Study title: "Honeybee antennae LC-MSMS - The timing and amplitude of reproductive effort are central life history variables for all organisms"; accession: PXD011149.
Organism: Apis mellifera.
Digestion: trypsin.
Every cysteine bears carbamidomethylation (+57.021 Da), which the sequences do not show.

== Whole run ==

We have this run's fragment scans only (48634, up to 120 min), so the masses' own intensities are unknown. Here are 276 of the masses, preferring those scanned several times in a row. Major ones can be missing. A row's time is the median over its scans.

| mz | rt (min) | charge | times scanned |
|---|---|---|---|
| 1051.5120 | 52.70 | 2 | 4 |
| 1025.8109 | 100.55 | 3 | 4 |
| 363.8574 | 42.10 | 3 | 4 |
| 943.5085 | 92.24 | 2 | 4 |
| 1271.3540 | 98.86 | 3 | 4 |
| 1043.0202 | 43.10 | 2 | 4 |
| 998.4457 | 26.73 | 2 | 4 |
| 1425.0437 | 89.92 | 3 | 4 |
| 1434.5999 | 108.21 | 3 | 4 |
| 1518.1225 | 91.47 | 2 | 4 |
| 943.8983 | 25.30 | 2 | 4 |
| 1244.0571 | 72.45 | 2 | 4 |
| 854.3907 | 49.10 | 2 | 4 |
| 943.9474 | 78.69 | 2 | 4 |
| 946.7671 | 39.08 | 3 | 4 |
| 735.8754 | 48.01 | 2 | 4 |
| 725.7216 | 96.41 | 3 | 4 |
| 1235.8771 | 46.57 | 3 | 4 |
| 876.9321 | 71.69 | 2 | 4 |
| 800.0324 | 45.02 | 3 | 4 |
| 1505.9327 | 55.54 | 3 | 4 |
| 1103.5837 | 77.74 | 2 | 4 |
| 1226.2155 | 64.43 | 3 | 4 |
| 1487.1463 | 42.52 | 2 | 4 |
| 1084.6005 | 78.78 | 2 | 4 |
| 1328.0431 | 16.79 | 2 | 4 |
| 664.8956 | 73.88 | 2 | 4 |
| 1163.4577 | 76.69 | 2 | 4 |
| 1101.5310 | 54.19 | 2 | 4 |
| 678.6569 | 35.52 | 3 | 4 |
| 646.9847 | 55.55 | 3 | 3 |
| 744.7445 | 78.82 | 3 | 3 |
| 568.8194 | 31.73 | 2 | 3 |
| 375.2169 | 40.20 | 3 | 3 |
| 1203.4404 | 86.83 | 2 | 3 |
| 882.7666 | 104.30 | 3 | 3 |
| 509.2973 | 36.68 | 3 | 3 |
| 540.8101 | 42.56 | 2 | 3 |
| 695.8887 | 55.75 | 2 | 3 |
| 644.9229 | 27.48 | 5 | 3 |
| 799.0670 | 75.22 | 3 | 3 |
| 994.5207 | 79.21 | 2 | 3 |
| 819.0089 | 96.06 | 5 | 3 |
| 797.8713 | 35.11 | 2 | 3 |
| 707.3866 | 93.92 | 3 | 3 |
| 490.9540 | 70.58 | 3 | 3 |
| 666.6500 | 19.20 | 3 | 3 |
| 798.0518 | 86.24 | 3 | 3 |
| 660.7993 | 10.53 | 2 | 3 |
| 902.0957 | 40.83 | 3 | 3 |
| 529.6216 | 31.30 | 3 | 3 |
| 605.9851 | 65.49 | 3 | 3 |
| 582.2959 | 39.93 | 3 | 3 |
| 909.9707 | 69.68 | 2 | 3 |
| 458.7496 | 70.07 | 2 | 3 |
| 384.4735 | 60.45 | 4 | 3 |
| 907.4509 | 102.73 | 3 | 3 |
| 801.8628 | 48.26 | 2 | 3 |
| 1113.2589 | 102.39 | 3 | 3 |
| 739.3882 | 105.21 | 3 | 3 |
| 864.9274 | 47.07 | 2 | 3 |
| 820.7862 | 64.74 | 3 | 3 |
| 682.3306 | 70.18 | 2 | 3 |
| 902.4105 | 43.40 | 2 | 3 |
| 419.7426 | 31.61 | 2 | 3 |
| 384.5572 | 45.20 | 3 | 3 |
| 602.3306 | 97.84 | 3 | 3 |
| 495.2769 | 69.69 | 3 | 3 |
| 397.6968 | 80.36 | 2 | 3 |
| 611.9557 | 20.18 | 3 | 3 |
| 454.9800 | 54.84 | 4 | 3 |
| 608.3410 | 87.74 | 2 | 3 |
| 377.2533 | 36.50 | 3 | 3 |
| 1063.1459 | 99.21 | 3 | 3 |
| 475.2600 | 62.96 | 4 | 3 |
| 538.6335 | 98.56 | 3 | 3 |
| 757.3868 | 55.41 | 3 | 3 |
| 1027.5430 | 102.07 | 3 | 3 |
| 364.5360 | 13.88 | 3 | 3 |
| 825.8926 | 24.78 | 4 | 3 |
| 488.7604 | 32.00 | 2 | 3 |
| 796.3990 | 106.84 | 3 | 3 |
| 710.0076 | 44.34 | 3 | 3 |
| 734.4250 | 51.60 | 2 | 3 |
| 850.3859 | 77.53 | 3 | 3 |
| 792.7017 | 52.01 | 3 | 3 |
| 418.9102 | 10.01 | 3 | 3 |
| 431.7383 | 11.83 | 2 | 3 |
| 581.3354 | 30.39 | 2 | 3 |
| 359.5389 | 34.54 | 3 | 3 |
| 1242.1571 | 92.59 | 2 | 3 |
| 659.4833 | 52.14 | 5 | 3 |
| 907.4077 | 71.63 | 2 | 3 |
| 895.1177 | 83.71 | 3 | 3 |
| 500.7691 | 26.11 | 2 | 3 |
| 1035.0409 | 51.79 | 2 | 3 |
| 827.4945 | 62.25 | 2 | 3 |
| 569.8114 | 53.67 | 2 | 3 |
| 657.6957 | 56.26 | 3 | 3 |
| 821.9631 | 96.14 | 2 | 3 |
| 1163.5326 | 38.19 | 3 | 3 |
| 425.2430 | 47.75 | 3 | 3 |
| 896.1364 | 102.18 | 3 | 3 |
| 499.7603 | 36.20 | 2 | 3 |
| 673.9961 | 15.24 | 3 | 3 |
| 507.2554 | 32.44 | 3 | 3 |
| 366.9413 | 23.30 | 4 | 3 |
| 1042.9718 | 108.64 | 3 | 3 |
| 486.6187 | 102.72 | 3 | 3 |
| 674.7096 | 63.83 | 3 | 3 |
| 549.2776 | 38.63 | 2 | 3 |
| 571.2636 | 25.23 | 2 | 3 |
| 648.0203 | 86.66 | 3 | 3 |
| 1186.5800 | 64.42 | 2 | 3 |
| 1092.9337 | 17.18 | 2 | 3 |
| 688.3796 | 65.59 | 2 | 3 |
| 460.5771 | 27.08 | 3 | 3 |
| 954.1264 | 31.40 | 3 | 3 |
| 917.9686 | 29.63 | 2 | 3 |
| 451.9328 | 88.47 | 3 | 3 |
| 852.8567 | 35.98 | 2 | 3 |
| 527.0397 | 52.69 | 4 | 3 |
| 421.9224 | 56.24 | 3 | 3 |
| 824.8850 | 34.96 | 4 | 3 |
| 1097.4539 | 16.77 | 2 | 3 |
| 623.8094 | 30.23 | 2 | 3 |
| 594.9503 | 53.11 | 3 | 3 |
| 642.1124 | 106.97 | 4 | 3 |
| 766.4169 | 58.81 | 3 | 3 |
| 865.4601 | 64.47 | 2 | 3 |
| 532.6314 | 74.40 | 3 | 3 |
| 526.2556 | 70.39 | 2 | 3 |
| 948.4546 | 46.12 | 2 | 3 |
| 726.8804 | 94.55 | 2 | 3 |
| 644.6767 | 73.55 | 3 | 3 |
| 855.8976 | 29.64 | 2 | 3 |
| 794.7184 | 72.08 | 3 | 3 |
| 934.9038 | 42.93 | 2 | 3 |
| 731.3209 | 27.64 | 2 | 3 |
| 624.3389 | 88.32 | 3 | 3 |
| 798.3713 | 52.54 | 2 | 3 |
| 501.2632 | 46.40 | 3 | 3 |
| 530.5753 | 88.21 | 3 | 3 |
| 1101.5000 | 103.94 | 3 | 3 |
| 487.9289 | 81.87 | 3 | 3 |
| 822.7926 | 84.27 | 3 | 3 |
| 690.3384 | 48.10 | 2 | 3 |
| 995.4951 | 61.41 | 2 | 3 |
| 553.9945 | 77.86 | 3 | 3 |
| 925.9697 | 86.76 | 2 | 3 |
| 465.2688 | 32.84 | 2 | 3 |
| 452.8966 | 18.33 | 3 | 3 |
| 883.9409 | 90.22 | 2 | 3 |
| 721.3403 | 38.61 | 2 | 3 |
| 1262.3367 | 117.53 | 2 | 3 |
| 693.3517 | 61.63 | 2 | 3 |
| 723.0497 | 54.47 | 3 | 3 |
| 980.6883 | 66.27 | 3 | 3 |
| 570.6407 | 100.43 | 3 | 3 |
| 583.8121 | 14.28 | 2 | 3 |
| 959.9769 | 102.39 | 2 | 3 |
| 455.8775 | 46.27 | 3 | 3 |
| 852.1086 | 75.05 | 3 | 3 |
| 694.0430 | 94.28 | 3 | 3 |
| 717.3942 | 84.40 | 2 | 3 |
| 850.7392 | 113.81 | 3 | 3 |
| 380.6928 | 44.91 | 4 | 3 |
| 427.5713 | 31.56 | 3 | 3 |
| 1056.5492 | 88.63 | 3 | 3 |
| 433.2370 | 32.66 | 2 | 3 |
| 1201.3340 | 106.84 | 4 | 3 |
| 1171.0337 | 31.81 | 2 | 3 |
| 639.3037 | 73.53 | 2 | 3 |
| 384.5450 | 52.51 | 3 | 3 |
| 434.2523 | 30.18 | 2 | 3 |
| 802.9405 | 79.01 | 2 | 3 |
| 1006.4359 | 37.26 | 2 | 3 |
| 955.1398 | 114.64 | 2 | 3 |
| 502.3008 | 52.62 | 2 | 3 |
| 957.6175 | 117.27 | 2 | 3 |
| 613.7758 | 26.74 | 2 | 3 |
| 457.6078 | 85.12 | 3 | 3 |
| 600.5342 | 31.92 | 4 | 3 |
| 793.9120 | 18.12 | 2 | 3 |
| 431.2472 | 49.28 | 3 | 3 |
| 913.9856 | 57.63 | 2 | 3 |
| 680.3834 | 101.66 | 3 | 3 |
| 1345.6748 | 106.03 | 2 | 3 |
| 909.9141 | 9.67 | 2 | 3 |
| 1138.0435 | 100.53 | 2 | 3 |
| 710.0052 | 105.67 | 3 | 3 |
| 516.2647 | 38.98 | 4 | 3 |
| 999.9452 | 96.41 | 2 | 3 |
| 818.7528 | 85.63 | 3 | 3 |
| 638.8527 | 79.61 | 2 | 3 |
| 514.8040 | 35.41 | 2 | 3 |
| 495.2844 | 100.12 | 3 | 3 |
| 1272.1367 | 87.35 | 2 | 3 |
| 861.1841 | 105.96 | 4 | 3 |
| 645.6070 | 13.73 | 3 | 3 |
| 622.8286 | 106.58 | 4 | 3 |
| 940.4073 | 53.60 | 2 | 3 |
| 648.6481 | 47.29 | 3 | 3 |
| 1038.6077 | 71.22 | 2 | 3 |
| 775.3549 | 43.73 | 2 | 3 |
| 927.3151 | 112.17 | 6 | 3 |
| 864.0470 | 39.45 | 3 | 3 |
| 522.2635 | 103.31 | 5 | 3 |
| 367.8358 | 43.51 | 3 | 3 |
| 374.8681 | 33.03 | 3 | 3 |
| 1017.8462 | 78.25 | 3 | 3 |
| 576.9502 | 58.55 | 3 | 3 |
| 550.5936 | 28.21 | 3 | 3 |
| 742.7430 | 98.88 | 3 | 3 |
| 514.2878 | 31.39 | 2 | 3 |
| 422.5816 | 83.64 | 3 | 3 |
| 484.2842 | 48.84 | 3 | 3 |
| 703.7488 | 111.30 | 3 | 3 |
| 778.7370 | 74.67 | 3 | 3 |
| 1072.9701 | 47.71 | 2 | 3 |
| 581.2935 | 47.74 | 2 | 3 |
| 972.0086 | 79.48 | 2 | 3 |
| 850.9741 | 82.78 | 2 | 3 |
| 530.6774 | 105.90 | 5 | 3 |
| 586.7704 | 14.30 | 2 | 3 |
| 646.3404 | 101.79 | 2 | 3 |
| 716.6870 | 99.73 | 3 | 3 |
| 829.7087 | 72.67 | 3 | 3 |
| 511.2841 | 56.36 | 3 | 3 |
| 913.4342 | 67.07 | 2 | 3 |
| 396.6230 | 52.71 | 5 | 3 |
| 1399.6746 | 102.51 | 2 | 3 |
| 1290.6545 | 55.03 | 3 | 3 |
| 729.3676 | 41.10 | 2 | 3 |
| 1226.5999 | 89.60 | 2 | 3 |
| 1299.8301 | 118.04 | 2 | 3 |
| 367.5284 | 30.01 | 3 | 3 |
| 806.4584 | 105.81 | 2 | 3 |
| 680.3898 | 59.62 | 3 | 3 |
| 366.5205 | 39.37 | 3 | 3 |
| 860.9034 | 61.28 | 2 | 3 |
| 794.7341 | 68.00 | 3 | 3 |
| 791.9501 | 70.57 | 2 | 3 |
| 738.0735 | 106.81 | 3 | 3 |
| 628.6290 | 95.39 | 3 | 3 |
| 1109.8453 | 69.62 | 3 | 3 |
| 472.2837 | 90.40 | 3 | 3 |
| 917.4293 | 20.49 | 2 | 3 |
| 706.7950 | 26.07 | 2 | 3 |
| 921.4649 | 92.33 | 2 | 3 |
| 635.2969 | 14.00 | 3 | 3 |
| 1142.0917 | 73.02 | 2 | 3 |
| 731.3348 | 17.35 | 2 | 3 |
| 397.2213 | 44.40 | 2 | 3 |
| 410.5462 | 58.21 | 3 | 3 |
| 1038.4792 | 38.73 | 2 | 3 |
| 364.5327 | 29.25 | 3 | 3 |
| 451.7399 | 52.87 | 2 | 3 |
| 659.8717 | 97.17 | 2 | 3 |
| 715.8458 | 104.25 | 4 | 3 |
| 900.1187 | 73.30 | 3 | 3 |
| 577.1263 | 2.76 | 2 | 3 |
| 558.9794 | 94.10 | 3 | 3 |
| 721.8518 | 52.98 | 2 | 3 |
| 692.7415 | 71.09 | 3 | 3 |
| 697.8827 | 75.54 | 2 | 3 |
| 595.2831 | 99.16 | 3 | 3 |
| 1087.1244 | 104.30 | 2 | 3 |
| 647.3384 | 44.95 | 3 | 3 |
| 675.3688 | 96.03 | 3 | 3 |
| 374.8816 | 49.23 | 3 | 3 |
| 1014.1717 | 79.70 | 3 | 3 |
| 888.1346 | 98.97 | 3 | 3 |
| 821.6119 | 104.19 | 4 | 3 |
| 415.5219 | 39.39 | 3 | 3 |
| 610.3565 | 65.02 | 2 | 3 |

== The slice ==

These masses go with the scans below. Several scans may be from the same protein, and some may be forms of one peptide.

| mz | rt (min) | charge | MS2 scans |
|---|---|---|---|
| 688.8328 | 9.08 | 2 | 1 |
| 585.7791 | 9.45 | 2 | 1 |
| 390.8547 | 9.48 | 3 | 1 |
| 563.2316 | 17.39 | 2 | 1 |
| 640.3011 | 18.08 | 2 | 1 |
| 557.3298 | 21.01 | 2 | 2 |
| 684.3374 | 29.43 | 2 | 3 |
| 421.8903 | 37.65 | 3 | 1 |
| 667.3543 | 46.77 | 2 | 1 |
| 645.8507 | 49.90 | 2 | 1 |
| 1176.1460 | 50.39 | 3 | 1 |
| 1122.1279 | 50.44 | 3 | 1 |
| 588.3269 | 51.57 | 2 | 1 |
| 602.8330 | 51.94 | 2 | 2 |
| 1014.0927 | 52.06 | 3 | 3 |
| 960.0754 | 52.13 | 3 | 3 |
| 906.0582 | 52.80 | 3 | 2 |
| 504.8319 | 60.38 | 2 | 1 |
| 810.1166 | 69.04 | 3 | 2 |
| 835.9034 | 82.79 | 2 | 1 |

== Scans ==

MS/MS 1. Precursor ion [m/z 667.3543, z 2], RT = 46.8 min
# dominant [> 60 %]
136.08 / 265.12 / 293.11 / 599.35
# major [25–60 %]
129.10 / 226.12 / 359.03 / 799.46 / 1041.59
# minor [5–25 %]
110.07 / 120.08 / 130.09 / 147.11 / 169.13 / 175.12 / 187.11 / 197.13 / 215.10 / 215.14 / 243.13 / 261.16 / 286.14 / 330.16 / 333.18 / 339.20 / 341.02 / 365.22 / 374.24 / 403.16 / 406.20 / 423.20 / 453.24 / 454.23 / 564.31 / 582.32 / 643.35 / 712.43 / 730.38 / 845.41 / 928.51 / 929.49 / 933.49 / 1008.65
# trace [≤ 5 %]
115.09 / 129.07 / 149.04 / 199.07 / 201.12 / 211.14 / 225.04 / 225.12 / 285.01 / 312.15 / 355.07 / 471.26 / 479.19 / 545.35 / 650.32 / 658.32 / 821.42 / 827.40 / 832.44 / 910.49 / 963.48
Fragment ions:
147.11 → y1
261.16 → y2
374.24 → y3
599.35 → y5
712.43 → y6
799.46 → y7
928.51 → y8
1041.59 → y9
293.11 → b2
406.20 → b3
129.10 → y1-H2O
130.09 → y1-NH3
582.32 → y5-NH3
910.49 → y8-H2O
265.12 → a2
201.12 → SL internal
211.14 → LP internal
215.14 → EL-CO internal
225.12 → EL-H2O internal
226.12 → PQ internal
243.13 → EL internal
312.15 → LES-H2O internal
330.16 → LES internal
339.20 → LPQ internal
453.24 → PQLN internal
136.08 → imm. Y
Rank 1: YELESLPQLNK - very strong
Protein: Uncharacterized protein LOC408695 (LOC408695, A0A7M7R306)

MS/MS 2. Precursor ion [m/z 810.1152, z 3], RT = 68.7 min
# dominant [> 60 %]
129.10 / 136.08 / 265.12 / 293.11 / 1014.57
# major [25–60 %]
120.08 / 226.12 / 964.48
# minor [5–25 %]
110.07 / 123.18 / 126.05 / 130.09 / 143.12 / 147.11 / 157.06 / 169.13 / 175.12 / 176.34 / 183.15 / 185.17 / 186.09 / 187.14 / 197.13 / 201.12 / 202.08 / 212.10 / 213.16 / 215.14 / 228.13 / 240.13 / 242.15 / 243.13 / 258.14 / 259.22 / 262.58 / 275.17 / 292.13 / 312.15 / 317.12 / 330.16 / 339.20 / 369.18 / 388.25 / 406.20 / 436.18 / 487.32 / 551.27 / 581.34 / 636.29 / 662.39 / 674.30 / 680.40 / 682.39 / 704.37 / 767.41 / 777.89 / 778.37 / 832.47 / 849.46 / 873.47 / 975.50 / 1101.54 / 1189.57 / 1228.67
Compared with scan 1, the neutral mass is about 1094.63 Da heavier. Recurring here: scan 1's b2, b3 and y1.
Fragment ions:
147.11 → y1
275.17 → y2
388.25 → y3
487.32 → y4
1014.57 → y9
293.11 → b2
406.20 → b3
129.10 → y1-H2O
130.09 → y1-NH3
258.14 → y2-NH3
265.12 → a2
312.15 → LES-H2O internal
330.16 → LES internal
339.20 → LPQ internal
581.34 → PQLNK internal
680.40 → PQLNKV internal
136.08 → imm. Y
Rank 1: YELESLPQLNKVPSETIVIQK - strong
Protein: Uncharacterized protein LOC408695 (LOC408695, A0A7M7R306)

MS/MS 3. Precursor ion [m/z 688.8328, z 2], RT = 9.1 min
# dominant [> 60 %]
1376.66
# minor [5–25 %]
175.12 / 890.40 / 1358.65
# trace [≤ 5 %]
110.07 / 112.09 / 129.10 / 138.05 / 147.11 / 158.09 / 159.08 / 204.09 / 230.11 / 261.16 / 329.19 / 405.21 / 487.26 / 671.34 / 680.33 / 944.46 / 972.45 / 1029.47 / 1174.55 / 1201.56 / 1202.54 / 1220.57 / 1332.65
Fragment ions:
175.12 → y1
405.21 → y3
890.40 → y7
159.08 → b2
230.11 → b3
487.26 → b5
972.45 → b9
158.09 → y1-NH3
1029.47 → y8-NH3
1201.56 → y10-NH3
944.46 → a9
1376.66 → parent
329.19 → ATR internal
112.09 → imm. R-NH3
Rank 1: SAATRPMQETER - strong
Protein: Phospholipid-transporting ATPase (LOC413328, A0A7M7GSZ2)

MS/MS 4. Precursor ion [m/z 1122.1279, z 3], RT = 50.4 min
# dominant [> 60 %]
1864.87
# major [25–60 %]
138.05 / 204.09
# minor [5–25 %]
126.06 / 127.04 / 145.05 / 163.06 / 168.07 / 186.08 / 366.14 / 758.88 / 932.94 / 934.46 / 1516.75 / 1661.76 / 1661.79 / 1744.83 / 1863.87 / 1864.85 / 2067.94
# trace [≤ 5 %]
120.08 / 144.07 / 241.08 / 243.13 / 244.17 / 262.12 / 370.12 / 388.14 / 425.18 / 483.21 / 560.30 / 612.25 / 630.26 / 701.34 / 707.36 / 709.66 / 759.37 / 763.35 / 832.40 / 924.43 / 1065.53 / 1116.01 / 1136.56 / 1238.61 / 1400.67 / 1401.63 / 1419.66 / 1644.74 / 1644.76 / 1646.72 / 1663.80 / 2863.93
Fragment ions:
244.17 → y2
560.30 → y4
707.36 → y5
1065.53 → y8
1136.56 → y9
1400.67 → y11
262.12 → b2
425.18 → b3
138.05 → oxonium HexNAc fragment
144.07 → oxonium HexNAc fragment
168.07 → oxonium HexNAc-2H2O
186.08 → oxonium HexNAc-H2O
204.09 → oxonium HexNAc
366.14 → oxonium HexHexNAc
932.94 → Y1^2+
1661.79 → Y0
1864.87 → Y1
2067.94 → Y2
120.08 → imm. F
Rank 1: FN(+1702.58)YTAMNLFCRPK - strong
Protein: Uncharacterized protein LOC408695 (LOC408695, A0A7M7R306)

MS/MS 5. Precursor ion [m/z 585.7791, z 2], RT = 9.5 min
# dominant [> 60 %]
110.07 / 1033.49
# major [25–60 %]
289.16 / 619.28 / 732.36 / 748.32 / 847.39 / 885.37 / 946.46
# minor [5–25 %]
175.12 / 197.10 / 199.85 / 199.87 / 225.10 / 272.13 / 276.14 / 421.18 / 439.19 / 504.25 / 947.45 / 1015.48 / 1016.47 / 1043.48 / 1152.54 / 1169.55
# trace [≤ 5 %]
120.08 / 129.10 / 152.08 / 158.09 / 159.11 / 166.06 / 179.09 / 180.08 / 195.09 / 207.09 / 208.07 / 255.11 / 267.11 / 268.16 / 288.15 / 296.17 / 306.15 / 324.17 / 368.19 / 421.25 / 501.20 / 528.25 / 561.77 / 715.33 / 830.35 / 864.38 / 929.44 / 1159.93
Fragment ions:
175.12 → y1
289.16 → y2
619.28 → y5
732.36 → y6
847.39 → y7
946.46 → y8
1033.49 → y9
225.10 → b2
324.17 → b3
439.19 → b4
158.09 → y1-NH3
272.13 → y2-NH3
501.20 → y4-NH3
715.33 → y6-NH3
830.35 → y7-NH3
929.44 → y8-NH3
1015.48 → y9-H2O
1016.47 → y9-NH3
207.09 → b2-H2O
306.15 → b3-H2O
421.18 → b4-H2O
864.38 → b8-H2O
197.10 → a2
296.17 → a3
110.07 → imm. H
Rank 1: HSVDLTNDNR - very strong
Protein: Uncharacterized protein LOC408695 (LOC408695, A0A7M7R306)
Likely interfering peptide: LGIHEDSQNR (2+), giving b4 421.25, y4 504.25, y6 748.32, y7 885.37

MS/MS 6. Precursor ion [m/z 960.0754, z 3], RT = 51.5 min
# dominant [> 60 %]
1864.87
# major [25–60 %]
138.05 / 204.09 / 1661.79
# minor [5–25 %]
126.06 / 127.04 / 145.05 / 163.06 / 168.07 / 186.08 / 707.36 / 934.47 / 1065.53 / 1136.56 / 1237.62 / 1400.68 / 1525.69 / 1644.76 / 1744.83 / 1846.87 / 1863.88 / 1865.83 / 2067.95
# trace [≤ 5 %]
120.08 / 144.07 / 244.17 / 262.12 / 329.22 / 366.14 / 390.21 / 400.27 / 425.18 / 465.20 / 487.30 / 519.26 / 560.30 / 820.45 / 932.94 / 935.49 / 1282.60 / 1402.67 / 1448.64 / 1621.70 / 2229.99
Fragment ions:
244.17 → y2
400.27 → y3
560.30 → y4
707.36 → y5
820.45 → y6
1065.53 → y8
1136.56 → y9
1237.62 → y10
1400.68 → y11
262.12 → b2
425.18 → b3
138.05 → oxonium HexNAc fragment
144.07 → oxonium HexNAc fragment
168.07 → oxonium HexNAc-2H2O
186.08 → oxonium HexNAc-H2O
204.09 → oxonium HexNAc
366.14 → oxonium HexHexNAc
932.94 → Y1^2+
1661.79 → Y0
1864.87 → Y1
2067.95 → Y2
2229.99 → Y3
120.08 → imm. F
Rank 1: FN(+1216.42)YTAMNLFCRPK - strong
Protein: Uncharacterized protein LOC408695 (LOC408695, A0A7M7R306)

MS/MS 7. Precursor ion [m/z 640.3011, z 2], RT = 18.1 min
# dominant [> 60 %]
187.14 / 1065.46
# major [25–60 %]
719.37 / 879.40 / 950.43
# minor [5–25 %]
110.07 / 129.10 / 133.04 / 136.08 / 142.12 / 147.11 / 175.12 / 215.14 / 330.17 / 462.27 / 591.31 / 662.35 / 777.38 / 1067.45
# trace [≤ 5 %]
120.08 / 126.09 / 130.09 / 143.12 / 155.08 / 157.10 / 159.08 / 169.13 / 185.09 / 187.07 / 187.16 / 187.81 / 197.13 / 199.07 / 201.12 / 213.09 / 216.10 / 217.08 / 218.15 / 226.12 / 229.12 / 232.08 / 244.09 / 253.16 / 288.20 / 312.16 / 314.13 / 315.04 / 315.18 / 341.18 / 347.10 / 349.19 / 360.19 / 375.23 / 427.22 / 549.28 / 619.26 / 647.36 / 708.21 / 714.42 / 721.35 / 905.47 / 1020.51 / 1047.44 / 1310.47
Fragment ions:
175.12 → y1
288.20 → y2
375.23 → y3
462.27 → y4
591.31 → y5
662.35 → y6
719.37 → y7
360.19 → y7^2+
879.40 → y8
950.43 → y9
1065.46 → y10
215.14 → b2
330.17 → b3
197.13 → b2-H2O
312.16 → b3-H2O
187.14 → a2
159.08 → DA-CO internal
187.07 → DA internal
199.07 → ES-H2O internal
201.12 → SI internal
217.08 → ES internal
229.12 → ID internal
232.08 → AC internal
133.04 → imm. C(cam)
Rank 1: TIDACGAESSIR - very strong
Protein: Sorbitol dehydrogenase (LOC408871, A0A7M7R2V4)

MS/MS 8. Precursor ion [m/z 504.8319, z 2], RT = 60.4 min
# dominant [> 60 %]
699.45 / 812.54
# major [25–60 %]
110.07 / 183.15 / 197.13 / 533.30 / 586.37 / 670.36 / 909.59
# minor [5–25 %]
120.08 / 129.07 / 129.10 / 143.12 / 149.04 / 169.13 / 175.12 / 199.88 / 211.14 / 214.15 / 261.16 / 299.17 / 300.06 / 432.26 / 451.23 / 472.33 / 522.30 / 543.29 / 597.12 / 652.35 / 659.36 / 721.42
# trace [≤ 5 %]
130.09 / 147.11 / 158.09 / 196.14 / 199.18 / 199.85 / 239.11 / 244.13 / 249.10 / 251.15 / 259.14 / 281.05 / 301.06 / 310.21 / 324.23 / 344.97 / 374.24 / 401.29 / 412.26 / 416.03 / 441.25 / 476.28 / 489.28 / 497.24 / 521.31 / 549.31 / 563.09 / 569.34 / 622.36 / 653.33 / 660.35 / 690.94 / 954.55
Fragment ions:
175.12 → y1
401.29 → y3
472.33 → y4
586.37 → y5
699.45 → y6
812.54 → y7
909.59 → y8
197.13 → b2
310.21 → b3
158.09 → y1-NH3
569.34 → y5-NH3
169.13 → a2
183.15 → PL-CO internal
211.14 → PL internal
324.23 → PLI internal
Rank 1: VPLINALIR - very strong
Protein: Sorbitol dehydrogenase (LOC408871, A0A7M7R2V4)
Likely interfering peptide: QIGIQHIVTFINK (3+), giving y1 147.11, y2 261.16, b3 299.17, y3 374.24, b4 412.26, y4 521.31, y6 721.42

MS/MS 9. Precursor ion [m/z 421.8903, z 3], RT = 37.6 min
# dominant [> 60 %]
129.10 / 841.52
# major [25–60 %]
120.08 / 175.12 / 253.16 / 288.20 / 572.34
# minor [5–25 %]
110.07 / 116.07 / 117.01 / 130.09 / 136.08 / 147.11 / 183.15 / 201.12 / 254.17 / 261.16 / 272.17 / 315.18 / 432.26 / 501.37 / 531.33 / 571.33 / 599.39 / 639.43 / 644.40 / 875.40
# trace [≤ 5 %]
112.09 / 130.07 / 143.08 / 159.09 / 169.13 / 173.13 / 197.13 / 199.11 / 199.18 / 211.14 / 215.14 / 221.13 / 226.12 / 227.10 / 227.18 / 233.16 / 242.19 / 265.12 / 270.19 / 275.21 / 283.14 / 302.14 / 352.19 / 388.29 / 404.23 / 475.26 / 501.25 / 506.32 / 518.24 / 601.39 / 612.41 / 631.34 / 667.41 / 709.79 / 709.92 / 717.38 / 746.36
Fragment ions:
175.12 → y1
288.20 → y2
631.34 → y5
746.36 → y6
875.40 → y7
261.16 → b2
270.19 → y2-H2O
233.16 → a2
112.09 → imm. R-NH3
120.08 → imm. F
Rank 1: IFKEDIDDLR - moderate
Protein: Transcription termination factor 3, mitochondrial (LOC410339, A0A7M7R497), if the peptide is right

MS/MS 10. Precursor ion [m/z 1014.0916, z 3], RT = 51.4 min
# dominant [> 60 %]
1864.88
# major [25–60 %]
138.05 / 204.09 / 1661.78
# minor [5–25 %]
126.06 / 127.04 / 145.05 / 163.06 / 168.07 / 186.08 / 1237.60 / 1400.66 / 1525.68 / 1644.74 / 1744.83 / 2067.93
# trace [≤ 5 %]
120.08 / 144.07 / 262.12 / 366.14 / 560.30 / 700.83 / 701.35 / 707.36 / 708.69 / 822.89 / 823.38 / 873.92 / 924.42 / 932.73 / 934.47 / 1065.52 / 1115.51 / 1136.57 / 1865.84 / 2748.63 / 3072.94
Fragment ions:
560.30 → y4
707.36 → y5
1065.52 → y8
1136.57 → y9
1237.60 → y10
1400.66 → y11
700.83 → y11^2+
262.12 → b2
138.05 → oxonium HexNAc fragment
144.07 → oxonium HexNAc fragment
168.07 → oxonium HexNAc-2H2O
186.08 → oxonium HexNAc-H2O
204.09 → oxonium HexNAc
366.14 → oxonium HexHexNAc
1115.51 → Y3^2+
1661.78 → Y0
1864.88 → Y1
2067.93 → Y2
120.08 → imm. F
Rank 1: FN(+1378.48)YTAMNLFCRPK - strong
Protein: Uncharacterized protein LOC408695 (LOC408695, A0A7M7R306)

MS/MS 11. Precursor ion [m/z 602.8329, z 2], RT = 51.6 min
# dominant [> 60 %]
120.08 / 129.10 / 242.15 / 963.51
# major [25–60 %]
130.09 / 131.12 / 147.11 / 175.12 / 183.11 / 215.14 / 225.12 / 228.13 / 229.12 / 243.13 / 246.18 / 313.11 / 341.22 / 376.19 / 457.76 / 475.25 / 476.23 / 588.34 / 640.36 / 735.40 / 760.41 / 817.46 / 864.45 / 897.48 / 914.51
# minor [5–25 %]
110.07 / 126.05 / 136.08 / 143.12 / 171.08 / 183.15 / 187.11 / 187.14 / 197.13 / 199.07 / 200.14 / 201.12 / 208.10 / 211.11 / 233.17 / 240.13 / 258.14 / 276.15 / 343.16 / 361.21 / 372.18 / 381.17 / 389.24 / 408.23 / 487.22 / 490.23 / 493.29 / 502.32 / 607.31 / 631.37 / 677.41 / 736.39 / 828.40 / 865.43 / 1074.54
Fragment ions:
147.11 → y1
246.18 → y2
361.21 → y3
475.25 → y4
588.34 → y5
735.40 → y6
864.45 → y7
963.51 → y8
242.15 → b2
341.22 → b3
129.10 → y1-H2O
130.09 → y1-NH3
1074.54 → y9-NH3
225.12 → b2-NH3
343.16 → LND internal
376.19 → VEF internal
490.23 → FLND internal
120.08 → imm. F
Rank 1: IQVEFLNDVK - very strong
Protein: Uncharacterized protein LOC408695 (LOC408695, A0A7M7R306)

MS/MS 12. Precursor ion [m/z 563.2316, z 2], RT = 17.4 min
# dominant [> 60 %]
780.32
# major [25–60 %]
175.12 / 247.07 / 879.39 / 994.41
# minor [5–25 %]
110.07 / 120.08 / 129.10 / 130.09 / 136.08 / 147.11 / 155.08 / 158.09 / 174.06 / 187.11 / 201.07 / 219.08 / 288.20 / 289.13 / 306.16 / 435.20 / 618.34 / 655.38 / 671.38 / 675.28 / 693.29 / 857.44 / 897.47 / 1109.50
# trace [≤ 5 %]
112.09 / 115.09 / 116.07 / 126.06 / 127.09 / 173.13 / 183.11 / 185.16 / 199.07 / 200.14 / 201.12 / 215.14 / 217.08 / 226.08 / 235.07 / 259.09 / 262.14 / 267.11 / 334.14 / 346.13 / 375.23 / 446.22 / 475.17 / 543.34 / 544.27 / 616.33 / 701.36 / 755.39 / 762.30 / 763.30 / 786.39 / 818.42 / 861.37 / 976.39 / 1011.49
Fragment ions:
175.12 → y1
306.16 → y2
435.20 → y3
693.29 → y5
780.32 → y6
879.39 → y7
994.41 → y8
247.07 → b2
158.09 → y1-NH3
289.13 → y2-NH3
675.28 → y5-H2O
762.30 → y6-H2O
763.30 → y6-NH3
861.37 → y7-H2O
219.08 → a2
187.11 → VS internal
199.07 → SE-H2O internal
217.08 → SE internal
259.09 → EE internal
475.17 → SEEE internal
112.09 → imm. R-NH3
Rank 1: MDVSEEEMR - very strong
Protein: Uncharacterized protein LOC408695 (LOC408695, A0A7M7R306)

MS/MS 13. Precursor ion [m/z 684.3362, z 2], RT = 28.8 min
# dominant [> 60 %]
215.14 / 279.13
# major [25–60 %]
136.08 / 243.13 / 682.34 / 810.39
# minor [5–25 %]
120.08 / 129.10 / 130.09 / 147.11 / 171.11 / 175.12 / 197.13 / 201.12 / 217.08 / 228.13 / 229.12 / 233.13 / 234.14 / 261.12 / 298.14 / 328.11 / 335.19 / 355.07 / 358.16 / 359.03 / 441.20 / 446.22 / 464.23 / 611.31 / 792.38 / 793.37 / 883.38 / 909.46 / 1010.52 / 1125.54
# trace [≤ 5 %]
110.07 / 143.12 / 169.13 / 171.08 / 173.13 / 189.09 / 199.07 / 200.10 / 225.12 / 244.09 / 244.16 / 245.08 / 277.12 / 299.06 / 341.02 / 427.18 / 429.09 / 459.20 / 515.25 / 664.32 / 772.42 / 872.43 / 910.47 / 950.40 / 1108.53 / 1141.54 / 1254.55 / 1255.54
Fragment ions:
147.11 → y1
234.14 → y2
335.19 → y3
464.23 → y4
611.31 → y5
682.34 → y6
810.39 → y7
909.46 → y8
1010.52 → y9
1125.54 → y10
243.13 → b2
358.16 → b3
459.20 → b4
129.10 → y1-H2O
130.09 → y1-NH3
446.22 → y4-H2O
792.38 → y7-H2O
793.37 → y7-NH3
1108.53 → y10-NH3
225.12 → b2-H2O
441.20 → b4-H2O
215.14 → a2
171.08 → TS-H2O internal
173.13 → TV-CO internal
189.09 → TS internal
199.07 → DT-H2O internal
200.10 → QA internal
201.12 → TV internal
217.08 → DT internal
228.13 → VQ internal
245.08 → ED internal
277.12 → FE internal
120.08 → imm. F
Rank 1: LEDTVQAFETSK - very strong
Protein: Sorbitol dehydrogenase (LOC408871, A0A7M7R2V4)

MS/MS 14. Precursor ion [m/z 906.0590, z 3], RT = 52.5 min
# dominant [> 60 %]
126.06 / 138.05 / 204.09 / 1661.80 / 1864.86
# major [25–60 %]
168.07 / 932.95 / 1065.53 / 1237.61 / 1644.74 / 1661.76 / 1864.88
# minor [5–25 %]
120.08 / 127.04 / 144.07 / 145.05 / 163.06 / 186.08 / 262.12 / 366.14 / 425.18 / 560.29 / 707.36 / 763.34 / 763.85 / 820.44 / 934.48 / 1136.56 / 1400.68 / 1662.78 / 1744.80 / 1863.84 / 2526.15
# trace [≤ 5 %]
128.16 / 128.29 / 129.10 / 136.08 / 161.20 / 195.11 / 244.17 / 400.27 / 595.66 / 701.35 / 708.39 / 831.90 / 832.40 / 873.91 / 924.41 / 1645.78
Fragment ions:
244.17 → y2
400.27 → y3
560.29 → y4
707.36 → y5
820.44 → y6
934.48 → y7
1065.53 → y8
1136.56 → y9
1237.61 → y10
1400.68 → y11
262.12 → b2
425.18 → b3
129.10 → y1-H2O
138.05 → oxonium HexNAc fragment
144.07 → oxonium HexNAc fragment
168.07 → oxonium HexNAc-2H2O
186.08 → oxonium HexNAc-H2O
204.09 → oxonium HexNAc
366.14 → oxonium HexHexNAc
932.95 → Y1^2+
1661.80 → Y0
1864.88 → Y1
120.08 → imm. F
136.08 → imm. Y
Rank 1: FN(+1054.37)YTAMNLFCRPK - strong
Protein: Uncharacterized protein LOC408695 (LOC408695, A0A7M7R306)

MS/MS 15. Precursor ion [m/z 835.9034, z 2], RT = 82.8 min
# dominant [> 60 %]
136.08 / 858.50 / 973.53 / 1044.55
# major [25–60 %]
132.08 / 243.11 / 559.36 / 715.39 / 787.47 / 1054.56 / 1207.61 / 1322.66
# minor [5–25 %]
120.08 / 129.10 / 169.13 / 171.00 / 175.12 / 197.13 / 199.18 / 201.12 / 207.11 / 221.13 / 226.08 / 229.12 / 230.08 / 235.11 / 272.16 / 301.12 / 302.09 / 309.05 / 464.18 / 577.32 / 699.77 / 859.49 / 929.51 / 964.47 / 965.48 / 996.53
Fragment ions:
175.12 → y1
559.36 → y5
787.47 → y7
858.50 → y8
973.53 → y9
1044.55 → y10
1207.61 → y11
1322.66 → y12
235.11 → b2
464.18 → b4
207.11 → a2
201.12 → LD-CO internal
229.12 → LD internal
230.08 → ND internal
272.16 → LAS internal
136.08 → imm. Y
Rank 1: YANDYADALDLLASR - very strong
Protein: Sorbitol dehydrogenase (LOC408871, A0A7M7R2V4)

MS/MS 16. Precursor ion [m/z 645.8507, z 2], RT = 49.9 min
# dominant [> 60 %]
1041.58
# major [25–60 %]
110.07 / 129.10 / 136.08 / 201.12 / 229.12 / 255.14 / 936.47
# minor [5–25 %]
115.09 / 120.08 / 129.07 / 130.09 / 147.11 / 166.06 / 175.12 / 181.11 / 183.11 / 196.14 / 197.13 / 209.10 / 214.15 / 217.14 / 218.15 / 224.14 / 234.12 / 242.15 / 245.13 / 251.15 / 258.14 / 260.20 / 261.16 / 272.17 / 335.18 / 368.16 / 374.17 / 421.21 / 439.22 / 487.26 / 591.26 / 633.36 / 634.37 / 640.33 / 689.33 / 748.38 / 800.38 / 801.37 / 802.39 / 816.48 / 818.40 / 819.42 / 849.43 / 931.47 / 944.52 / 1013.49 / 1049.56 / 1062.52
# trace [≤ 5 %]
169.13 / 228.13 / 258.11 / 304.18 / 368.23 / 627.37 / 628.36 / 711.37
Fragment ions:
147.11 → y1
260.20 → y2
633.36 → y5
849.43 → y7
936.47 → y8
1049.56 → y9
242.15 → b2
129.10 → y1-H2O
130.09 → y1-NH3
224.14 → b2-H2O
640.33 → b6-H2O
1013.49 → b9-H2O
214.15 → a2
120.08 → imm. F
Rank 1: QLISSEPFEIK - very strong
Protein: Uncharacterized protein LOC408695 (LOC408695, A0A7M7R306)

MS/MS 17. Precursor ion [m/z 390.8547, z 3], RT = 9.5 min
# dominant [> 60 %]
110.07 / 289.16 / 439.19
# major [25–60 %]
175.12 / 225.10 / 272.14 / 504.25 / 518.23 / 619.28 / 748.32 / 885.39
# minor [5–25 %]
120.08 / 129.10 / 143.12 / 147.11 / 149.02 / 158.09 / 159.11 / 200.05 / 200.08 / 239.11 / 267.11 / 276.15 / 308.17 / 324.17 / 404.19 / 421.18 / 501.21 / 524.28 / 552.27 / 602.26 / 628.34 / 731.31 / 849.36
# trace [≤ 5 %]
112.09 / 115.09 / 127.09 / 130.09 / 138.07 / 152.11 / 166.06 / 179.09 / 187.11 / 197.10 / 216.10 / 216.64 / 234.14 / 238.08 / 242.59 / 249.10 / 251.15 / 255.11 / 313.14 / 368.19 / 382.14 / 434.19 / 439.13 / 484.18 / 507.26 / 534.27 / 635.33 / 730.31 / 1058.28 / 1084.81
The same neutral mass as scan 5, at another charge and at about the same time. Shared peaks include scan 5's b2, b3, b4, y1, y2 and y5.
Fragment ions:
175.12 → y1
289.16 → y2
404.19 → y3
518.23 → y4
619.28 → y5
225.10 → b2
324.17 → b3
439.19 → b4
552.27 → b5
158.09 → y1-NH3
272.14 → y2-NH3
501.21 → y4-NH3
602.26 → y5-NH3
421.18 → b4-H2O
534.27 → b5-H2O
197.10 → a2
524.28 → a5
159.11 → SV-CO internal
187.11 → SV internal
216.10 → TN internal
110.07 → imm. H
112.09 → imm. R-NH3
Rank 1: HSVDLTNDNR - very strong
Protein: Uncharacterized protein LOC408695 (LOC408695, A0A7M7R306)

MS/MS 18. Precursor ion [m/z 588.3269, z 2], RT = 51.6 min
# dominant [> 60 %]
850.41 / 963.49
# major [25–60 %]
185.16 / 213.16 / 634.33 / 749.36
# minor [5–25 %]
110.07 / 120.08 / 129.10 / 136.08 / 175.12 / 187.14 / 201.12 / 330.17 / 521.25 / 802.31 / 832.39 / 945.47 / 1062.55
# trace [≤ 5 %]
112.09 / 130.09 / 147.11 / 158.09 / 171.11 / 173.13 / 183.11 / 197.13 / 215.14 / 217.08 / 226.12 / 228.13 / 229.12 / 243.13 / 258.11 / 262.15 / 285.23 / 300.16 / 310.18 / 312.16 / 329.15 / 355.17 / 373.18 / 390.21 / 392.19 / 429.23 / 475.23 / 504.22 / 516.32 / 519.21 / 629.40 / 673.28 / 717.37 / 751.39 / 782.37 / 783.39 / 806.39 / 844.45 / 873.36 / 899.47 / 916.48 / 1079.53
Fragment ions:
175.12 → y1
262.15 → y2
390.21 → y3
521.25 → y4
634.33 → y5
749.36 → y6
850.41 → y7
963.49 → y8
213.16 → b2
158.09 → y1-NH3
373.18 → y3-NH3
504.22 → y4-NH3
832.39 → y7-H2O
185.16 → a2
187.14 → IT-CO internal
197.13 → IT-H2O internal
201.12 → DL-CO internal
215.14 → IT internal
217.08 → TD internal
229.12 → DL internal
312.16 → ITD-H2O internal
330.17 → ITD internal
429.23 → VITD internal
112.09 → imm. R-NH3
Rank 1: IVITDLMQSR - very strong
Protein: Sorbitol dehydrogenase (LOC408871, A0A7M7R2V4)

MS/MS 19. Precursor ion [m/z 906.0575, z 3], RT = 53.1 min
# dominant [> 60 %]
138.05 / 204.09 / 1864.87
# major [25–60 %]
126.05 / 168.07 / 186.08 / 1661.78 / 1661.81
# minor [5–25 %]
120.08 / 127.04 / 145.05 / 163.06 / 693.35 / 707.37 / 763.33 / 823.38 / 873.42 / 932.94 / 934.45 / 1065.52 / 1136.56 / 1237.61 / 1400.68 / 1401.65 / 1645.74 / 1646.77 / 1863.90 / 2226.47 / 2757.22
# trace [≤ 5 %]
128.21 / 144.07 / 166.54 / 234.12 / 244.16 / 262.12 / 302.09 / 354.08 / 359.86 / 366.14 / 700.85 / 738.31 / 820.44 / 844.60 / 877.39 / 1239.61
Fragment ions:
244.16 → y2
707.37 → y5
820.44 → y6
1065.52 → y8
1136.56 → y9
1237.61 → y10
1400.68 → y11
700.85 → y11^2+
262.12 → b2
138.05 → oxonium HexNAc fragment
144.07 → oxonium HexNAc fragment
168.07 → oxonium HexNAc-2H2O
186.08 → oxonium HexNAc-H2O
204.09 → oxonium HexNAc
366.14 → oxonium HexHexNAc
932.94 → Y1^2+
1661.78 → Y0
1864.87 → Y1
120.08 → imm. F
Rank 1: FN(+1054.37)YTAMNLFCRPK - strong
Protein: Uncharacterized protein LOC408695 (LOC408695, A0A7M7R306)

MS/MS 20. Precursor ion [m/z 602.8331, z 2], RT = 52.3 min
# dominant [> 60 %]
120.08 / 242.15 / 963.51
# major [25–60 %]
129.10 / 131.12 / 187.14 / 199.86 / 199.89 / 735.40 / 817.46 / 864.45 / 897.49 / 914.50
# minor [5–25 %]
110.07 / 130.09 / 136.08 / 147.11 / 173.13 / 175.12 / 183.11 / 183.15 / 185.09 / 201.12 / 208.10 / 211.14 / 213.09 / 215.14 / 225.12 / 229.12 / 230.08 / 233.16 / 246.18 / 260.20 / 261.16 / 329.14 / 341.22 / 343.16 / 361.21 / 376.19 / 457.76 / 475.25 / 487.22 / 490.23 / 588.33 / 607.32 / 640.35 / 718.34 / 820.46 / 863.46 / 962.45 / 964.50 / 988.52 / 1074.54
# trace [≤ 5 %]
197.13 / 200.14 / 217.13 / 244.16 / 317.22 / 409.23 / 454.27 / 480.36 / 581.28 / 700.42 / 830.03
Same precursor as scan 11. Shared peaks include scan 11's y1, y2, y3, y4, y5, y6, y7 and y8.
Fragment ions:
147.11 → y1
246.18 → y2
361.21 → y3
475.25 → y4
588.33 → y5
735.40 → y6
864.45 → y7
963.51 → y8
242.15 → b2
341.22 → b3
129.10 → y1-H2O
130.09 → y1-NH3
1074.54 → y9-NH3
225.12 → b2-NH3
329.14 → NDV internal
343.16 → LND internal
376.19 → VEF internal
490.23 → FLND internal
120.08 → imm. F
Rank 1: IQVEFLNDVK - very strong
Protein: Uncharacterized protein LOC408695 (LOC408695, A0A7M7R306)

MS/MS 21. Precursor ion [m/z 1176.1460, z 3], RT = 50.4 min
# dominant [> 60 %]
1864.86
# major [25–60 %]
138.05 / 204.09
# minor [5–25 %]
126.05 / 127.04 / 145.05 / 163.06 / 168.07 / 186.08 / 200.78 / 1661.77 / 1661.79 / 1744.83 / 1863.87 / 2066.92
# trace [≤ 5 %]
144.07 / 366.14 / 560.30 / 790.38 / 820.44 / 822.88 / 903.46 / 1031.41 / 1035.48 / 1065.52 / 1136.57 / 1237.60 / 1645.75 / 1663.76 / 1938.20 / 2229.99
Fragment ions:
560.30 → y4
820.44 → y6
1065.52 → y8
1136.57 → y9
1237.60 → y10
138.05 → oxonium HexNAc fragment
144.07 → oxonium HexNAc fragment
168.07 → oxonium HexNAc-2H2O
186.08 → oxonium HexNAc-H2O
204.09 → oxonium HexNAc
366.14 → oxonium HexHexNAc
1661.79 → Y0
1864.86 → Y1
2229.99 → Y3
Rank 1: FN(+1864.63)YTAMNLFCRPK - strong
Protein: Uncharacterized protein LOC408695 (LOC408695, A0A7M7R306)

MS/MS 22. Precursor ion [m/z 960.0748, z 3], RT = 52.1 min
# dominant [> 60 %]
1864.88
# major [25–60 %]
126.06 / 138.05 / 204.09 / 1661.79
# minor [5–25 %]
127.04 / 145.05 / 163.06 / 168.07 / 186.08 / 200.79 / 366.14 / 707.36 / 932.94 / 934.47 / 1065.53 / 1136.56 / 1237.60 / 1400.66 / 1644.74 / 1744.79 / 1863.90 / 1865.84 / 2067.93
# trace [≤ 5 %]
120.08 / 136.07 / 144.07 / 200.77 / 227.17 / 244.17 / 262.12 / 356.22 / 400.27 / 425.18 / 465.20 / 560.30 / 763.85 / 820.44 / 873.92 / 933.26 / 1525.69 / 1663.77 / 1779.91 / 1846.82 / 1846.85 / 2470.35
Fragment ions:
244.17 → y2
400.27 → y3
560.30 → y4
707.36 → y5
820.44 → y6
1065.53 → y8
1136.56 → y9
1237.60 → y10
1400.66 → y11
262.12 → b2
425.18 → b3
138.05 → oxonium HexNAc fragment
144.07 → oxonium HexNAc fragment
168.07 → oxonium HexNAc-2H2O
186.08 → oxonium HexNAc-H2O
204.09 → oxonium HexNAc
366.14 → oxonium HexHexNAc
932.94 → Y1^2+
1661.79 → Y0
1864.88 → Y1
2067.93 → Y2
120.08 → imm. F
Rank 1: FN(+1216.42)YTAMNLFCRPK - strong
Protein: Uncharacterized protein LOC408695 (LOC408695, A0A7M7R306)

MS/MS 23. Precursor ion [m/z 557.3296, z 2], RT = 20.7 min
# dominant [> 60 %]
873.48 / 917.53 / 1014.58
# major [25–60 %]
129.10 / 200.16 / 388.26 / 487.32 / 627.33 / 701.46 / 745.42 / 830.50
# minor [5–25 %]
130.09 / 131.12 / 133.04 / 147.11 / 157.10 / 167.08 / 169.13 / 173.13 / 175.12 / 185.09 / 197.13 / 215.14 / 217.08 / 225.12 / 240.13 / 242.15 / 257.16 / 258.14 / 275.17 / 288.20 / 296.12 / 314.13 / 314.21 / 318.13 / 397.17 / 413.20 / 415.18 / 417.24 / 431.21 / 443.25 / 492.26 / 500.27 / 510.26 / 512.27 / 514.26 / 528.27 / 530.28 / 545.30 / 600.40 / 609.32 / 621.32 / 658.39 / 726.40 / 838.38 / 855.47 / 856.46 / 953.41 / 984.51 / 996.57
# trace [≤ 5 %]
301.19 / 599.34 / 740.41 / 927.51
Compared with scan 2, the neutral mass is about 1314.68 Da lighter. The peaks in common include scan 2's y1, y2, y3, y4 and y9.
Fragment ions:
147.11 → y1
275.17 → y2
388.26 → y3
487.32 → y4
600.40 → y5
701.46 → y6
830.50 → y7
917.53 → y8
1014.58 → y9
197.13 → b2
413.20 → b4
514.26 → b5
627.33 → b6
726.40 → b7
129.10 → y1-H2O
130.09 → y1-NH3
257.16 → y2-H2O
258.14 → y2-NH3
996.57 → y9-H2O
609.32 → b6-H2O
169.13 → a2
599.34 → a6
157.10 → PS-CO internal
167.08 → PS-H2O internal
185.09 → PS internal
215.14 → TI internal
217.08 → SE internal
296.12 → PSE-H2O internal
314.13 → PSE internal
314.21 → TIV internal
318.13 → SET internal
415.18 → PSET internal
431.21 → SETI internal
443.25 → ETIV internal
528.27 → PSETI internal
Rank 1: VPSETIVIQK - very strong
Protein: Uncharacterized protein LOC408695 (LOC408695, A0A7M7R306)
Likely interfering peptide: LQQSLQELR (2+), giving y1 175.12, b2 242.15, y2 288.20, y3 417.24, y4 545.30, y5 658.39, y6 745.42, y7 873.48

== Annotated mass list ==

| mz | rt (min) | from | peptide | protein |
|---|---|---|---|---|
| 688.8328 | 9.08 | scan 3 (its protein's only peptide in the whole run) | SAATRPMQETER | Phospholipid-transporting ATPase (A0A7M7GSZ2) (rests on one peptide) |
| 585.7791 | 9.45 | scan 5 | HSVDLTNDNR | Uncharacterized protein LOC408695 (A0A7M7R306) |
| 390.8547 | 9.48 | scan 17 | HSVDLTNDNR | Uncharacterized protein LOC408695 (A0A7M7R306) |
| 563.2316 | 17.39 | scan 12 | MDVSEEEMR | Uncharacterized protein LOC408695 (A0A7M7R306) |
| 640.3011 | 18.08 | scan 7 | TIDACGAESSIR | Sorbitol dehydrogenase (A0A7M7R2V4) |
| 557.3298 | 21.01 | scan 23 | VPSETIVIQK | Uncharacterized protein LOC408695 (A0A7M7R306) |
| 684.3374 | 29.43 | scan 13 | LEDTVQAFETSK | Sorbitol dehydrogenase (A0A7M7R2V4) |
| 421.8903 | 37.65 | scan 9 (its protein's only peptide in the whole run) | IFKEDIDDLR (uncertain) | Transcription termination factor 3, mitochondrial (A0A7M7R497), if the peptide is right (rests on one peptide) |
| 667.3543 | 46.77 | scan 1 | YELESLPQLNK | Uncharacterized protein LOC408695 (A0A7M7R306) |
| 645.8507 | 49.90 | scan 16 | QLISSEPFEIK | Uncharacterized protein LOC408695 (A0A7M7R306) |
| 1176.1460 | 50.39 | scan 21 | FN(+1864.63)YTAMNLFCRPK | Uncharacterized protein LOC408695 (A0A7M7R306) |
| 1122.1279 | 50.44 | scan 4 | FN(+1702.58)YTAMNLFCRPK | Uncharacterized protein LOC408695 (A0A7M7R306) |
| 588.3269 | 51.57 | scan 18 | IVITDLMQSR | Sorbitol dehydrogenase (A0A7M7R2V4) |
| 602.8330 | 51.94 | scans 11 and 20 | IQVEFLNDVK | Uncharacterized protein LOC408695 (A0A7M7R306) |
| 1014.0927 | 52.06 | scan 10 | FN(+1378.48)YTAMNLFCRPK | Uncharacterized protein LOC408695 (A0A7M7R306) |
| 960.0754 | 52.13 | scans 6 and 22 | FN(+1216.42)YTAMNLFCRPK | Uncharacterized protein LOC408695 (A0A7M7R306) |
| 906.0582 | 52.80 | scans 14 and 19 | FN(+1054.37)YTAMNLFCRPK | Uncharacterized protein LOC408695 (A0A7M7R306) |
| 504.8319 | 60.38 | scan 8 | VPLINALIR | Sorbitol dehydrogenase (A0A7M7R2V4) |
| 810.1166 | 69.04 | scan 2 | YELESLPQLNKVPSETIVIQK | Uncharacterized protein LOC408695 (A0A7M7R306) |
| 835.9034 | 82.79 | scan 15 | YANDYADALDLLASR | Sorbitol dehydrogenase (A0A7M7R2V4) |

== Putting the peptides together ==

- Scans 1, 2, 4, 5, 6, 10, 11, 12, 14, 16, 17, 19, 20, 21, 22 and 23: 8 peptides of Uncharacterized protein LOC408695 (LOC408695, A0A7M7R306). These scans cover residues 71-83, 98-127, 142-151 and 205-225 of its 334 residues.
- Scans 7, 8, 13, 15 and 18: 5 peptides of Sorbitol dehydrogenase (LOC408871, A0A7M7R2V4). These scans cover residues 196-205, 244-255, 279-287, 297-311 and 325-336 of its 349 residues.